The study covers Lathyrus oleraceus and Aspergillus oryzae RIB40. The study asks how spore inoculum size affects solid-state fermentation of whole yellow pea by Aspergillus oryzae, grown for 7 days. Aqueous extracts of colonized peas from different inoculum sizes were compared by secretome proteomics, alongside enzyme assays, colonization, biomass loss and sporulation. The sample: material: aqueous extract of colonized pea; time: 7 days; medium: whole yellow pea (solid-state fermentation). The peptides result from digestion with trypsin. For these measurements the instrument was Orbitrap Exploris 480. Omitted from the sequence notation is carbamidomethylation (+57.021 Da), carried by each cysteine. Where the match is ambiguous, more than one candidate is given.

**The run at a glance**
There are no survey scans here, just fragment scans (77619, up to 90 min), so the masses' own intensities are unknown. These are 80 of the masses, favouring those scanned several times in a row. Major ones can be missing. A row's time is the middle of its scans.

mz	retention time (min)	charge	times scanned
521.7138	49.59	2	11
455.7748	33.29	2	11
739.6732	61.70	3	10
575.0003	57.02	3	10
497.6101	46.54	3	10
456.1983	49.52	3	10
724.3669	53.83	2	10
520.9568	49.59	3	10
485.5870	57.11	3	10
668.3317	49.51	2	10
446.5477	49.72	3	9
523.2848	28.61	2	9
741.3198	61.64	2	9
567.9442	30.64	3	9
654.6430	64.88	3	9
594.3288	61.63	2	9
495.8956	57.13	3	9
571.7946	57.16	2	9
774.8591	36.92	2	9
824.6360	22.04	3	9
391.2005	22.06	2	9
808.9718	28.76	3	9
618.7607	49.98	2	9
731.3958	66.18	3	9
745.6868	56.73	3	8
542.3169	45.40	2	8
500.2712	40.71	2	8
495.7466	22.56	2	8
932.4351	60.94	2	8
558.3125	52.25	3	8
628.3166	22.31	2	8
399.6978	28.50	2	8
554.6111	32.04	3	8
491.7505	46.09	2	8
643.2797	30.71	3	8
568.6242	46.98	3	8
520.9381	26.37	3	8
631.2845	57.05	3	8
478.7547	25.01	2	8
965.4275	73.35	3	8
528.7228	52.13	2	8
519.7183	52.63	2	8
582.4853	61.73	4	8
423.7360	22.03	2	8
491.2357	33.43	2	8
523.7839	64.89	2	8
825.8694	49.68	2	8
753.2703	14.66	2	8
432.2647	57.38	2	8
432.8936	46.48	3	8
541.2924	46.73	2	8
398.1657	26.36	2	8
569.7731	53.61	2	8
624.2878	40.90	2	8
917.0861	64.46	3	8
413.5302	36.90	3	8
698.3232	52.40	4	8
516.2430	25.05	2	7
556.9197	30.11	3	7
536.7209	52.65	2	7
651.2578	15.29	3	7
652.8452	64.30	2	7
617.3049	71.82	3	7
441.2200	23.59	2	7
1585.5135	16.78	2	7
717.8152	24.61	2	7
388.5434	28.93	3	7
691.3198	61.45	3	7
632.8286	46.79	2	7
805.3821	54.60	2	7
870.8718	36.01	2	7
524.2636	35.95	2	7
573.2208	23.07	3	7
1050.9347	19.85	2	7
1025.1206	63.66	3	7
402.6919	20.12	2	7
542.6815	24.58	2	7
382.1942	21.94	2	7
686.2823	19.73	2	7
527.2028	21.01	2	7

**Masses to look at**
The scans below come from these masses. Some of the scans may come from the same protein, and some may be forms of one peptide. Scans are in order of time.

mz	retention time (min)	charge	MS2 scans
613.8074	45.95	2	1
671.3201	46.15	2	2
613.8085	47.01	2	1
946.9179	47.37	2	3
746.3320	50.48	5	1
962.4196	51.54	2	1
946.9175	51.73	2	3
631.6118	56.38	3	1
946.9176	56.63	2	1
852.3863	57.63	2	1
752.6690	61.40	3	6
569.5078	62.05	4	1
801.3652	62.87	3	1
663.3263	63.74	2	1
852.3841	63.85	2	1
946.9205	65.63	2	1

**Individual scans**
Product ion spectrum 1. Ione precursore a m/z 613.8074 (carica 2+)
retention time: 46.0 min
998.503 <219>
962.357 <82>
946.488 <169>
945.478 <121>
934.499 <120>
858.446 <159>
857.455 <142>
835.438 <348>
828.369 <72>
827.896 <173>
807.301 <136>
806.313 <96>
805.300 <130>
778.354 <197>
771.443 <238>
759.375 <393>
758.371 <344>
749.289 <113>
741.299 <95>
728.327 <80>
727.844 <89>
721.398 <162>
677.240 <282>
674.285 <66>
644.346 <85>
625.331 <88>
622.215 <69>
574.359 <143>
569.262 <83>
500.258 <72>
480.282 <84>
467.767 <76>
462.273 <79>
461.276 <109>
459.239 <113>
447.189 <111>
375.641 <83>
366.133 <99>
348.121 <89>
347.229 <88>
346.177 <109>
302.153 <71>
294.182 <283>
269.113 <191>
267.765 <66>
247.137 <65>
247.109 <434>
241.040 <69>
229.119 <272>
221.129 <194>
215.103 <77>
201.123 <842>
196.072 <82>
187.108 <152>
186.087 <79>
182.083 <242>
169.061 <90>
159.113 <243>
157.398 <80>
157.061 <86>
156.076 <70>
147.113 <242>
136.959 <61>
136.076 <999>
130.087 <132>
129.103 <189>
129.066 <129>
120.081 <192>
Candidates, best first:
1) DLYNM[+15.9949]INTVK, 99%
From: Alpha-amylase A type-3 (amy3, P0C1B4) (or a close relative)
Peak annotations: 147.11 is y1 +K, 347.23 is y3 +TV, 461.28 is y4 +N, 574.36 is y5 +I, 721.40 is y6 +M[+15.9949], 835.44 is y7 +N, 998.50 is y8 +Y, 229.12 is b2 +DL, 129.10 is y1-H2O, 130.09 is y1-NH3, 771.44 is y7-CH4SO, 934.50 is y8-CH4SO, 201.12 is a2, 136.08 is immonium Y

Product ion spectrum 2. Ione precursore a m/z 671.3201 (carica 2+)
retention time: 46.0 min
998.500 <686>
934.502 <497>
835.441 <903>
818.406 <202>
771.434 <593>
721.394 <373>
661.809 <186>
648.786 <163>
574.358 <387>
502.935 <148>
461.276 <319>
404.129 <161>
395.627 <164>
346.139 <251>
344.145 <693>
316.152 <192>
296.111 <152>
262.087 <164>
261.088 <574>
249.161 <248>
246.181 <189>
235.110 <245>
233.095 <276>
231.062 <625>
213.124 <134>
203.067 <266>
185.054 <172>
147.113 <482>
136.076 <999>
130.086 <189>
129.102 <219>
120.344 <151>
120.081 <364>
Compared with scan 1, this peptide measures about 115.03 Da heavier. Shared peaks include scan 1's y1, y4, y5, y6, y7 and y8. Shifted by that mass: that scan's b2 to 344.15 (b3 here).
Candidates, best first:
1) DDLYNM[+15.9949]INTVK, 99%
From: Alpha-amylase A type-3 (amy3, P0C1B4) (or a close relative)
Peak annotations: 147.11 is y1 +K, 246.18 is y2 +V, 461.28 is y4 +NT, 574.36 is y5 +I, 721.39 is y6 +M[+15.9949], 835.44 is y7 +N, 998.50 is y8 +Y, 231.06 is b2 +DD, 344.15 is b3 +L, 129.10 is y1-H2O, 130.09 is y1-NH3, 771.43 is y7-CH4SO, 818.41 is y7-NH3, 934.50 is y8-CH4SO, 203.07 is a2, 316.15 is a3, 262.09 is internal NM[+15.9949], 136.08 is immonium Y

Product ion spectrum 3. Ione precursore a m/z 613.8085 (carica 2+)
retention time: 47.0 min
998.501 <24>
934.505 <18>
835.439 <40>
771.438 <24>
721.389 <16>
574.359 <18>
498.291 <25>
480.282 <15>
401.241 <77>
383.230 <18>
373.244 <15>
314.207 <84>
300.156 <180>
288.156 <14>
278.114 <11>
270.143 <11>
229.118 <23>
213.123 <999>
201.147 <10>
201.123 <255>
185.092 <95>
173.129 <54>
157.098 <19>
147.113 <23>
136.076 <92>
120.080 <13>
The same precursor as scan 1. Shared peaks include that scan's b2, y1, y5, y6, y7 and y8.
Candidates, best first:
1) DLYNM[+15.9949]INTVK, 90%
From: Alpha-amylase A type-3 (amy3, P0C1B4) (or a close relative)
Peak annotations: 147.11 is y1 +K, 574.36 is y5, 721.39 is y6 +M[+15.9949], 835.44 is y7 +N, 998.50 is y8 +Y, 229.12 is b2 +DL, 771.44 is y7-CH4SO, 934.51 is y8-CH4SO, 201.12 is a2, 136.08 is immonium Y

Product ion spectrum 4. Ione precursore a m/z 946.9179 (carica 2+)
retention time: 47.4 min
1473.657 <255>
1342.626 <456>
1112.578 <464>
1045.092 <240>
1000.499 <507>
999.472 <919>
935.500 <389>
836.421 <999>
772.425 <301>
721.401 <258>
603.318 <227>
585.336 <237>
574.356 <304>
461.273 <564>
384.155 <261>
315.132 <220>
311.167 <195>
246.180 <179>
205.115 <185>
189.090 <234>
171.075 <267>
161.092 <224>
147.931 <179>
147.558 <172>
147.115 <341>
Compared with scan 2, the neutral mass is about 551.20 Da heavier. Shared peaks include scan 2's y1, y2, y4, y5 and y6.
Candidates, best first:
1) STSGSMDDLYN[+0.9840]M[+15.9949]INTVK, 99%
From: Alpha-amylase A type-3 (amy3, P0C1B4) (or a close relative)
Peak annotations: 147.12 is y1 +K, 246.18 is y2 +V, 461.27 is y4 +NT, 574.36 is y5 +I, 721.40 is y6 +M[+15.9949], 836.42 is y7 +N[+0.9840], 999.47 is y8 +Y, 1112.58 is y9 +L, 1342.63 is y11 +DD, 1473.66 is y12 +M, 189.09 is b2 +ST, 772.43 is y7-CH4SO, 171.08 is b2-H2O, 315.13 is b4-H2O, 161.09 is a2

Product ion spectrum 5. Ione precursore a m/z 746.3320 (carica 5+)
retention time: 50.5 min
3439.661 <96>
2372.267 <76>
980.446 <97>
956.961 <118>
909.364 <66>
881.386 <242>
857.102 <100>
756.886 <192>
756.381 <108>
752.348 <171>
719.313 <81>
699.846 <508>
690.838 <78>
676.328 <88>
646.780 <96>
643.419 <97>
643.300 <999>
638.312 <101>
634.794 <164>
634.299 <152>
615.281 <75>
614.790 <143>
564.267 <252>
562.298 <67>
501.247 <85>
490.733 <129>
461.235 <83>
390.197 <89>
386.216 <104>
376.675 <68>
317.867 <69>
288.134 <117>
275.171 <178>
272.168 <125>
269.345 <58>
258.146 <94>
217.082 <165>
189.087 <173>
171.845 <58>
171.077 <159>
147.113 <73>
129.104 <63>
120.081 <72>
Candidates, best first:
1) MDDLYNM[+15.9949]INTVKSDCPDSTLLGTFVENHDNPR, 65%
2) M[+15.9949]DDLYNMINTVKSDCPDSTLLGTFVENHDNPR, 25%
Same sequence; the site is what is uncertain.
From: Alpha-amylase A type-3 (amy3, P0C1B4) (or a close relative)
Peak annotations for the leading candidate: 272.17 is y2 +PR, 386.22 is y3 +N, 501.25 is y4 +D, 638.31 is y5 +H, 752.35 is y6 +N, 376.68 is y6^2+, 881.39 is y7 +E, 980.45 is y8 +V, 490.73 is y8^2+, 564.27 is y9^2+ +F, 614.79 is y10^2+ +T, 643.30 is y11^2+ +G, 699.85 is y12^2+ +L, 756.38 is y13^2+ +L, 634.30 is y11-H2O^2+, 634.79 is y11-NH3^2+, 690.84 is y12-H2O^2+, 719.31 is b12-NH3^2+, 171.08 is internal ST-H2O, 189.09 is internal ST, 120.08 is immonium F, 756.89 is y13^2+ M+1

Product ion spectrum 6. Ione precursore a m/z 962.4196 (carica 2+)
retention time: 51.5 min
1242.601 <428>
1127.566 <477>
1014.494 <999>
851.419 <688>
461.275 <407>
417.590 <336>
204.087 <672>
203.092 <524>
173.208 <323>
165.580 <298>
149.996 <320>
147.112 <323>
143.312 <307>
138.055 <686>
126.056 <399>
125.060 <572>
Candidates, best first:
1) STSGSM[+15.9949]DDLYNM[+31.9898]INTVK, 40%
2) something unlisted, 60%
From: Alpha-amylase A type-3 (amy3, P0C1B4) (or a close relative), if the peptide is right
Peak annotations: 147.11 is y1 +K, 461.28 is y4 +NTV, 851.42 is y7 +NM[+31.9898]I, 1014.49 is y8 +Y, 1127.57 is y9 +L, 1242.60 is y10 +D

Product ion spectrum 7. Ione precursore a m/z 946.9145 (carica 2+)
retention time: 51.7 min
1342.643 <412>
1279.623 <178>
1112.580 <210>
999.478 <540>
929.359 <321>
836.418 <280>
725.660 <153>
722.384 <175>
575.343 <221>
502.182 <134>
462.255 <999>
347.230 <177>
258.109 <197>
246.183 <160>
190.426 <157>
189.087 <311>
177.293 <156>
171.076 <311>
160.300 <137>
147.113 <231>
The same precursor as scan 4, but 4 min later. A modification may sit on another residue here, which would move the fragments between the two sites. The peaks in common include that scan's b2, y1, y2, y7, y8, y9 and y11.
Candidates, best first:
1) STSGSMDDLYNM[+15.9949]IN[+0.9840]TVK, 98%
From: Alpha-amylase A type-3 (amy3, P0C1B4) (or a close relative)
Peak annotations: 147.11 is y1 +K, 246.18 is y2 +V, 347.23 is y3 +T, 462.26 is y4 +N[+0.9840], 575.34 is y5 +I, 722.38 is y6 +M[+15.9949], 836.42 is y7 +N, 999.48 is y8 +Y, 1112.58 is y9 +L, 1342.64 is y11 +DD, 189.09 is b2 +ST, 171.08 is b2-H2O, 258.11 is b3-H2O

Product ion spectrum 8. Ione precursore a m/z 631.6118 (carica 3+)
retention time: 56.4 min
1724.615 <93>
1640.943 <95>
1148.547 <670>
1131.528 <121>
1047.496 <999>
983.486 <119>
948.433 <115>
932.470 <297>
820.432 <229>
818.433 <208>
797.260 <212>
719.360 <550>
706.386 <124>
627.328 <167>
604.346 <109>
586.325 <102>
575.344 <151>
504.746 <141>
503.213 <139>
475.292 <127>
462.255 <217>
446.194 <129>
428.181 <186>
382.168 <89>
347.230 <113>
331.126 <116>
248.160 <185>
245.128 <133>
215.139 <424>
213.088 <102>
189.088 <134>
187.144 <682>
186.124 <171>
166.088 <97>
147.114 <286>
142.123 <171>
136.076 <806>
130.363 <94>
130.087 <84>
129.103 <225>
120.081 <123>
The same neutral mass as scan 7, in a different charge state, but 5 min later. A modification may sit on another residue here, which would move the fragments between the two sites. The peaks in common include scan 7's b2, y1, y3, y4 and y5.
Candidates, best first:
1) STSGSM[+15.9949]DDLYNMIN[+0.9840]TVK, 98%
From: Alpha-amylase A type-3 (amy3, P0C1B4) (or a close relative)
Peak annotations: 147.11 is y1 +K, 347.23 is y3 +TV, 462.26 is y4 +N[+0.9840], 575.34 is y5 +I, 706.39 is y6 +M, 820.43 is y7 +N, 983.49 is y8 +Y, 189.09 is b2 +ST, 797.26 is b8, 129.10 is y1-H2O, 130.09 is y1-NH3, 503.21 is b6-CH4SO, 136.08 is immonium Y

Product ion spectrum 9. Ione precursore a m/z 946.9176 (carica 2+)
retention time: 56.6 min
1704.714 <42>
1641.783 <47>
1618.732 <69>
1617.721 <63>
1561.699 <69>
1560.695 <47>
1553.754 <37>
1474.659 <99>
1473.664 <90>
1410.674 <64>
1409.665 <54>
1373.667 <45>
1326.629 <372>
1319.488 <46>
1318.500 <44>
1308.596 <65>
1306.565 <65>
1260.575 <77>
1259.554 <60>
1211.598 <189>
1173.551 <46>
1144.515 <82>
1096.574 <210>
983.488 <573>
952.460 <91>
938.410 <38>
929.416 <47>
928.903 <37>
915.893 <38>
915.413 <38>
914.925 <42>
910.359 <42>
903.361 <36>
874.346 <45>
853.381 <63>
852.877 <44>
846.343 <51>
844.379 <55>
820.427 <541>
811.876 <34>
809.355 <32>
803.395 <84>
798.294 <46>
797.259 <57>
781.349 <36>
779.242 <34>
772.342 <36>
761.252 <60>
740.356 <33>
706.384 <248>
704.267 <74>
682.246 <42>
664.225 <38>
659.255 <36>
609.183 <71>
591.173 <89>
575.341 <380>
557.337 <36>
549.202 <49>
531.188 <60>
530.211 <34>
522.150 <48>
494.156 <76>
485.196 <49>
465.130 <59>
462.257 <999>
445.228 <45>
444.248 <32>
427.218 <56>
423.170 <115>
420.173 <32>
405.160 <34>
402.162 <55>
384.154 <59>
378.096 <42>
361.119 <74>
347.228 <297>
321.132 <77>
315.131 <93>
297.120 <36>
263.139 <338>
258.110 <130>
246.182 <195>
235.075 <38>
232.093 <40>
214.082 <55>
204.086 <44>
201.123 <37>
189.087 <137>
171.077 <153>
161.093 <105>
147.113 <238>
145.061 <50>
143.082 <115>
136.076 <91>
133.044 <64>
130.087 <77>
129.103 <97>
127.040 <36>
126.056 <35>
Same precursor as scan 4, but 9 min later. A modification may sit on another residue here, which would move the fragments between the two sites. Shared peaks include that scan's b2, y1, y2 and y12.
Candidates, best first:
1) STSGSM[+15.9949]DDLYNMIN[+0.9840]TVK, 99%
From: Alpha-amylase A type-3 (amy3, P0C1B4) (or a close relative)
Peak annotations: 147.11 is y1 +K, 246.18 is y2 +V, 347.23 is y3 +T, 462.26 is y4 +N[+0.9840], 575.34 is y5 +I, 706.38 is y6 +M, 820.43 is y7 +N, 983.49 is y8 +Y, 1096.57 is y9 +L, 1211.60 is y10 +D, 1326.63 is y11 +D, 1473.66 is y12 +M[+15.9949], 1560.70 is y13 +S, 1617.72 is y14 +G, 809.36 is y14^2+, 852.88 is y15^2+ +S, 189.09 is b2 +ST, 420.17 is b5 +SGS, 797.26 is b8 +M[+15.9949]DD, 1318.50 is b12, 129.10 is y1-H2O, 130.09 is y1-NH3, 444.25 is y4-H2O, 445.23 is y4-NH3, 557.34 is y5-H2O, 803.40 is y7-NH3, 1409.67 is y12-CH4SO, 772.34 is y13-NH3^2+, 171.08 is b2-H2O, 258.11 is b3-H2O, 315.13 is b4-H2O, 402.16 is b5-H2O, 549.20 is b6-H2O, 664.23 is b7-H2O, 161.09 is a2, 914.93 is precursor-CH4SO^2+, 938.41 is precursor-NH3^2+, 145.06 is internal SG, 201.12 is internal TV, 214.08 is internal SGS-H2O, 232.09 is internal SGS, 235.08 is internal SM[+15.9949], 378.10 is internal M[+15.9949]DD, 465.13 is internal SM[+15.9949]DD, 136.08 is immonium Y, 853.38 is y15^2+ M+1, 1410.67 is y12-CH4SO M+1, 1474.66 is y12 M+1, 1561.70 is y13 M+1, 1618.73 is y14 M+1

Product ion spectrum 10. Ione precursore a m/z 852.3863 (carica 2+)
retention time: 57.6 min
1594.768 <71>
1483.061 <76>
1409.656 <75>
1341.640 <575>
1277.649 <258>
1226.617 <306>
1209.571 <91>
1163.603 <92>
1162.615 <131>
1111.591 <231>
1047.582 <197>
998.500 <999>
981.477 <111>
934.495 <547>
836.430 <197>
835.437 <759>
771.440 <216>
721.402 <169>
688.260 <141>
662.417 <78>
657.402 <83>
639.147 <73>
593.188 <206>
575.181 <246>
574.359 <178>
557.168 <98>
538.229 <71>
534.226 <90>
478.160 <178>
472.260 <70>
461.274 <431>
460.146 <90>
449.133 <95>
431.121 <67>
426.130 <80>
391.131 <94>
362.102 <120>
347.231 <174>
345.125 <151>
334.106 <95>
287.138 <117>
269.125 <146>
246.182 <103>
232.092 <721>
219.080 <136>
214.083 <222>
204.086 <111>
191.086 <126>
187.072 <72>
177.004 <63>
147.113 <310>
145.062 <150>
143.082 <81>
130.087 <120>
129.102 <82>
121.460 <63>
Relative to scan 2, the neutral mass is about 362.13 Da heavier. Recurring here: scan 2's y1, y2, y4, y5, y7 and y8. Shifted by that mass: that scan's b2 to 593.19 (b6 here).
Candidates, best first:
1) SGSMDDLYNM[+15.9949]INTVK, 99%
From: Alpha-amylase A type-3 (amy3, P0C1B4) (or a close relative)
Peak annotations: 147.11 is y1 +K, 246.18 is y2 +V, 347.23 is y3 +T, 461.27 is y4 +N, 574.36 is y5 +I, 835.44 is y7 +NM[+15.9949], 998.50 is y8 +Y, 1111.59 is y9 +L, 1226.62 is y10 +D, 1341.64 is y11 +D, 145.06 is b2 +SG, 232.09 is b3 +S, 478.16 is b5 +MD, 593.19 is b6 +D, 129.10 is y1-H2O, 130.09 is y1-NH3, 771.44 is y7-CH4SO, 981.48 is y8-NH3, 1047.58 is y9-CH4SO, 1162.62 is y10-CH4SO, 1277.65 is y11-CH4SO, 214.08 is b3-H2O, 345.13 is b4-H2O, 575.18 is b6-H2O, 688.26 is b7-H2O, 191.09 is internal SM-CO, 219.08 is internal SM, 334.11 is internal SMD, 362.10 is internal MDD, 391.13 is internal GSMD, 449.13 is internal SMDD

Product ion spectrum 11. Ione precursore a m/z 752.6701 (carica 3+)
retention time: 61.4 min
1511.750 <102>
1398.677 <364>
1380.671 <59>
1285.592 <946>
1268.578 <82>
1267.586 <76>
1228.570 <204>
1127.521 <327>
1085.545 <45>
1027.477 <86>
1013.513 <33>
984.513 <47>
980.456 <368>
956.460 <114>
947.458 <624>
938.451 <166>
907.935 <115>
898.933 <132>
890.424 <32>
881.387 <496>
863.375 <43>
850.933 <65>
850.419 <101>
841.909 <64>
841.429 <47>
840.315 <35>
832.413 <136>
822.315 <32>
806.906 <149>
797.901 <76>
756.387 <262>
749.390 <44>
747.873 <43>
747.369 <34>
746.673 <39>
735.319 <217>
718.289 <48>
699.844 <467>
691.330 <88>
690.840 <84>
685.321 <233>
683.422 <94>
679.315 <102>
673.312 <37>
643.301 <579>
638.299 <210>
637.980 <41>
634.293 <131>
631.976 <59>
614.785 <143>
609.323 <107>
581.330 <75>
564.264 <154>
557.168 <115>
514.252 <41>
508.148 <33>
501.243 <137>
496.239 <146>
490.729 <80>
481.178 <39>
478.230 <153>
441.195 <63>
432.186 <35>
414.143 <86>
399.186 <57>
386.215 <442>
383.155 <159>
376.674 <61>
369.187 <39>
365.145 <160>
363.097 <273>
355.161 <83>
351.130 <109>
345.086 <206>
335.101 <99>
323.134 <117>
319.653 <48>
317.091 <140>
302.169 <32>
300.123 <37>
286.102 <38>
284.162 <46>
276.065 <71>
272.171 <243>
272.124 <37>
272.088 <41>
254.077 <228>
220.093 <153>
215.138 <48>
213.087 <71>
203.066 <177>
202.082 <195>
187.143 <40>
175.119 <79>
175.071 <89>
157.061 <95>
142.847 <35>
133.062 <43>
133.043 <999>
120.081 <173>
Candidates, best first:
1) SDCPD[-18.0106]STLLGTFVENHDNPR, 65%
2) SDCPDS[-18.0106]TLLGTFVENHDNPR, 15%
3) SDCPDST[-18.0106]LLGTFVENHDNPR, 10%
Same sequence; the site is what is uncertain.
From: Alpha-amylase A type-3 (amy3, P0C1B4) (or a close relative)
Peak annotations for the leading candidate: 175.12 is y1 +R, 272.17 is y2 +P, 386.22 is y3 +N, 501.24 is y4 +D, 638.30 is y5 +H, 319.65 is y5^2+, 376.67 is y6^2+ +N, 881.39 is y7 +E, 441.20 is y7^2+, 980.46 is y8 +V, 490.73 is y8^2+, 1127.52 is y9 +F, 564.26 is y9^2+, 1228.57 is y10 +T, 614.79 is y10^2+, 1285.59 is y11 +G, 643.30 is y11^2+, 1398.68 is y12 +L, 699.84 is y12^2+, 1511.75 is y13 +L, 756.39 is y13^2+, 806.91 is y14^2+ +T, 850.42 is y15^2+ +S, 898.93 is y16^2+ +D[-18.0106], 947.46 is y17^2+ +P, 631.98 is y17^3+, 1027.48 is y18^2+ +C, 685.32 is y18^3+, 203.07 is b2 +SD, 363.10 is b3 +C, 557.17 is b5 +PD[-18.0106], 369.19 is y3-NH3, 735.32 is y6-NH3, 863.38 is y7-H2O, 432.19 is y7-H2O^2+, 1267.59 is y11-H2O, 1268.58 is y11-NH3, 634.29 is y11-H2O^2+, 1380.67 is y12-H2O, 690.84 is y12-H2O^2+, 691.33 is y12-NH3^2+, 747.37 is y13-H2O^2+, 747.87 is y13-NH3^2+, 797.90 is y14-H2O^2+, 841.43 is y15-H2O^2+, 841.91 is y15-NH3^2+, 890.42 is y16-NH3^2+, 938.45 is y17-H2O^2+, 345.09 is b3-H2O, 840.32 is b8-H2O, 175.07 is a2, 335.10 is a3, 746.67 is precursor-H2O^3+, 187.14 is internal TL-CO, 215.14 is internal TL, 276.07 is internal DC, 284.16 is internal STL-H2O, 286.10 is internal D[-18.0106]ST, 302.17 is internal STL, 383.16 is internal PD[-18.0106]ST, 399.19 is internal D[-18.0106]STL, 481.18 is internal NHDN, 496.24 is internal PD[-18.0106]STL, 609.32 is internal PD[-18.0106]STLL, 120.08 is immonium F, 133.04 is immonium C(cam)

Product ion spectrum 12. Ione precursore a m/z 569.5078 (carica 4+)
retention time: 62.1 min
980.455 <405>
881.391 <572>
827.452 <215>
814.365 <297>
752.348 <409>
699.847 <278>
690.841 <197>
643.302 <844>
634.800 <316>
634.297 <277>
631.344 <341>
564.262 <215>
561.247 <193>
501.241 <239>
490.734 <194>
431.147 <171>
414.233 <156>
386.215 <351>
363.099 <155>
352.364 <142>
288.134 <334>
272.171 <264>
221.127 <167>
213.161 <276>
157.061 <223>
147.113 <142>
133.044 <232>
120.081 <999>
Candidates, best first:
1) SDCPDSTLLGTFVENHDNPR via the M+1 peak, 99%
From: Alpha-amylase A type-3 (amy3, P0C1B4) (or a close relative)
Peak annotations: 272.17 is y2 +PR, 386.22 is y3 +N, 501.24 is y4 +D, 752.35 is y6 +NH, 881.39 is y7 +E, 980.46 is y8 +V, 490.73 is y8^2+, 564.26 is y9^2+ +F, 643.30 is y11^2+ +GT, 699.85 is y12^2+ +L, 363.10 is b3 +SDC, 634.30 is y11-H2O^2+, 690.84 is y12-H2O^2+, 120.08 is immonium F, 133.04 is immonium C(cam), 634.80 is y11-H2O^2+ M+1

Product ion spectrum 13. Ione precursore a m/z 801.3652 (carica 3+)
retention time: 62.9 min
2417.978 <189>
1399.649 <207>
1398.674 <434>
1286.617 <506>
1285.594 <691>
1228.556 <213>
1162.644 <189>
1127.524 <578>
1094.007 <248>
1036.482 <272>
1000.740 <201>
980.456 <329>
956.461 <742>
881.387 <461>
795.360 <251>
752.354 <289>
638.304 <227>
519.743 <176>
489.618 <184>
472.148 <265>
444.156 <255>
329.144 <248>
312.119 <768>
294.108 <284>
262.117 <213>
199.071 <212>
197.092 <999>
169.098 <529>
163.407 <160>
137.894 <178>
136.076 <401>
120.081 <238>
Candidates, best first:
1) KSDCPDSTLLGTFVENHDNPR, 90%
From: Alpha-amylase A type-3 (amy3, P0C1B4) (or a close relative)
Peak annotations: 638.30 is y5, 752.35 is y6 +N, 881.39 is y7 +E, 980.46 is y8 +V, 1127.52 is y9 +F, 1228.56 is y10 +T, 1285.59 is y11 +G, 1398.67 is y12 +L, 956.46 is y17^2+, 1036.48 is y18^2+ +C, 1094.01 is y19^2+ +D, 795.36 is precursor-H2O^3+, 120.08 is immonium F

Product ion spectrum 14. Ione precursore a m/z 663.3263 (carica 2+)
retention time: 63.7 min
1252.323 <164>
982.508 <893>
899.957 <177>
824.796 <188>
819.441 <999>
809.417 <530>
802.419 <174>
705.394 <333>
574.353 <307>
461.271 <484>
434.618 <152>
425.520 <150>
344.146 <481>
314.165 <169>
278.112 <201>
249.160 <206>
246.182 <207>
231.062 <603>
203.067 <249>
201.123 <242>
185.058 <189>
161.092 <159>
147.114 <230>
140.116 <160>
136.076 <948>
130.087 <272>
Relative to scan 2, the neutral mass is about 15.99 Da lighter. Shared peaks include scan 2's b2, b3, y1, y2, y4 and y5. Shifted by that mass: scan 2's y6 to 705.39, y7 to 819.44, y8 to 982.51.
Candidates, best first:
1) DDLYNMINTVK, 99%
From: Alpha-amylase A type-3 (amy3, P0C1B4) (or a close relative)
Peak annotations: 147.11 is y1 +K, 246.18 is y2 +V, 461.27 is y4 +NT, 574.35 is y5 +I, 705.39 is y6 +M, 819.44 is y7 +N, 982.51 is y8 +Y, 231.06 is b2 +DD, 344.15 is b3 +L, 130.09 is y1-NH3, 802.42 is y7-NH3, 203.07 is a2, 201.12 is internal TV, 278.11 is internal YN, 136.08 is immonium Y

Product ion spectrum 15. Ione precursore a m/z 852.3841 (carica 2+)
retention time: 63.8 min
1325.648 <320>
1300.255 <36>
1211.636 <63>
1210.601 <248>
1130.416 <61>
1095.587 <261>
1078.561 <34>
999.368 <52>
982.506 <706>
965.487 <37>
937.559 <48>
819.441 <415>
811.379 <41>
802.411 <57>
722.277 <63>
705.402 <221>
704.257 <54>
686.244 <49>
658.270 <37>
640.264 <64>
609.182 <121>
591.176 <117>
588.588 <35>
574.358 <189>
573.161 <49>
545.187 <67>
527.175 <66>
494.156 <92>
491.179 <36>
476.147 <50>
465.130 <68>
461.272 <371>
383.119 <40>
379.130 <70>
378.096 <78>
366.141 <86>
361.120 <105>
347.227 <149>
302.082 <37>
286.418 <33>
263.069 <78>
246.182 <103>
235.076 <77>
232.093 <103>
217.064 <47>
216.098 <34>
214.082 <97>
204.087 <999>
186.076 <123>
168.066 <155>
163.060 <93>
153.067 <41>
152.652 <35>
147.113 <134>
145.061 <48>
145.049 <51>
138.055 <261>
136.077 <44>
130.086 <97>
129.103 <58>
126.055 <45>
Same precursor as scan 10, but 6 min later. A modification may sit on another residue here, which would move the fragments between the two sites. Shared peaks include scan 10's b2, b3, y1, y2, y3, y4 and y5.
Candidates, best first:
1) SGSM[+15.9949]DDLYNMINTVK, 99%
From: Alpha-amylase A type-3 (amy3, P0C1B4) (or a close relative)
Peak annotations: 147.11 is y1 +K, 246.18 is y2 +V, 347.23 is y3 +T, 461.27 is y4 +N, 574.36 is y5 +I, 705.40 is y6 +M, 819.44 is y7 +N, 982.51 is y8 +Y, 1095.59 is y9 +L, 1325.65 is y11 +DD, 145.06 is b2 +SG, 232.09 is b3 +S, 379.13 is b4 +M[+15.9949], 494.16 is b5 +D, 609.18 is b6 +D, 722.28 is b7 +L, 999.37 is b9 +YN, 1130.42 is b10 +M, 129.10 is y1-H2O, 130.09 is y1-NH3, 802.41 is y7-NH3, 965.49 is y8-NH3, 1078.56 is y9-NH3, 214.08 is b3-H2O, 361.12 is b4-H2O, 476.15 is b5-H2O, 545.19 is b6-CH4SO, 591.18 is b6-H2O, 658.27 is b7-CH4SO, 704.26 is b7-H2O, 216.10 is internal NT, 217.06 is internal SM[+15.9949]-H2O, 235.08 is internal SM[+15.9949], 263.07 is internal M[+15.9949]D, 378.10 is internal M[+15.9949]DD, 465.13 is internal SM[+15.9949]DD, 491.18 is internal M[+15.9949]DDL, 136.08 is immonium Y

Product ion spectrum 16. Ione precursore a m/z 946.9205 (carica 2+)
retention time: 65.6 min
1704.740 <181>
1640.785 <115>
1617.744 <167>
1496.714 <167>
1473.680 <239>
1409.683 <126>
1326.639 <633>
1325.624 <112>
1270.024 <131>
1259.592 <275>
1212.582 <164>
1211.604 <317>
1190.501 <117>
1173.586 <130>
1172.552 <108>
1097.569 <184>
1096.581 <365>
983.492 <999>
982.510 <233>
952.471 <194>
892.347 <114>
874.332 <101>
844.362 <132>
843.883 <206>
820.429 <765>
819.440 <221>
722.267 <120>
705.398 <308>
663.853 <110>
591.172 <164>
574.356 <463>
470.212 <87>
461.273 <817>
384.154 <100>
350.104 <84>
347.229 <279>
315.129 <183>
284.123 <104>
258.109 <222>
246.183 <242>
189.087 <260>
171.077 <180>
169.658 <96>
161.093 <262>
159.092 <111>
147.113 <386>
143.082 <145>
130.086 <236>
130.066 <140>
The same precursor as scan 4, but 18 min later. A modification may sit on another residue here, which would move the fragments between the two sites. Recurring here: that scan's b2, y1, y2, y4, y5 and y12.
Candidates, best first:
1) STSGSM[+15.9949]DDLYN[+0.9840]MINTVK, 98%
From: Alpha-amylase A type-3 (amy3, P0C1B4) (or a close relative)
Peak annotations: 147.11 is y1 +K, 246.18 is y2 +V, 347.23 is y3 +T, 461.27 is y4 +N, 574.36 is y5 +I, 705.40 is y6 +M, 820.43 is y7 +N[+0.9840], 983.49 is y8 +Y, 1096.58 is y9 +L, 1211.60 is y10 +D, 1326.64 is y11 +D, 1473.68 is y12 +M[+15.9949], 1617.74 is y14 +GS, 1704.74 is y15 +S, 189.09 is b2 +ST, 130.09 is y1-NH3, 843.88 is y15-H2O^2+, 844.36 is y15-NH3^2+, 171.08 is b2-H2O, 258.11 is b3-H2O, 315.13 is b4-H2O, 892.35 is b9-H2O, 161.09 is a2, 350.10 is internal SM[+15.9949]D

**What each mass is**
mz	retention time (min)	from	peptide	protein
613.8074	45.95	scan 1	DLYNM[+15.9949]INTVK	amy3 (or a close relative)
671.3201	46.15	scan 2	DDLYNM[+15.9949]INTVK	amy3 (or a close relative)
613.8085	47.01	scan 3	DLYNM[+15.9949]INTVK	amy3 (or a close relative)
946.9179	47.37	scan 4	STSGSMDDLYN[+0.9840]M[+15.9949]INTVK	amy3 (or a close relative)
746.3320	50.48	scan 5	MDDLYNM[+15.9949]INTVKSDCPDSTLLGTFVENHDNPR (site uncertain)	amy3 (or a close relative)
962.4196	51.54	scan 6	STSGSM[+15.9949]DDLYNM[+31.9898]INTVK (only a guess)	amy3 (or a close relative), if the peptide is right
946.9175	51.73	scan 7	STSGSMDDLYNM[+15.9949]IN[+0.9840]TVK	amy3 (or a close relative)
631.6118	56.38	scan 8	STSGSM[+15.9949]DDLYNMIN[+0.9840]TVK	amy3 (or a close relative)
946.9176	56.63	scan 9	STSGSM[+15.9949]DDLYNMIN[+0.9840]TVK	amy3 (or a close relative)
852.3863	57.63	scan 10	SGSMDDLYNM[+15.9949]INTVK	amy3 (or a close relative)
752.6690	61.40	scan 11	SDCPD[-18.0106]STLLGTFVENHDNPR (site uncertain)	amy3 (or a close relative)
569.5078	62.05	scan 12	SDCPDSTLLGTFVENHDNPR via the M+1 peak	amy3 (or a close relative)
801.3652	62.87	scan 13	KSDCPDSTLLGTFVENHDNPR	amy3 (or a close relative)
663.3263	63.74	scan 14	DDLYNMINTVK	amy3 (or a close relative)
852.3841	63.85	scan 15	SGSM[+15.9949]DDLYNMINTVK	amy3 (or a close relative)
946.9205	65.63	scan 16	STSGSM[+15.9949]DDLYN[+0.9840]MINTVK	amy3 (or a close relative)

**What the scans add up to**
- Scans 1, 2, 3, 4, 5, 7, 8, 9, 10, 11, 12, 13, 14, 15 and 16: 7 peptides of Alpha-amylase A type-3 (amy3, P0C1B4). These scans cover residues 285-321 of its 499 residues. Each could also come from a close relative. Scan 6 may belong here too.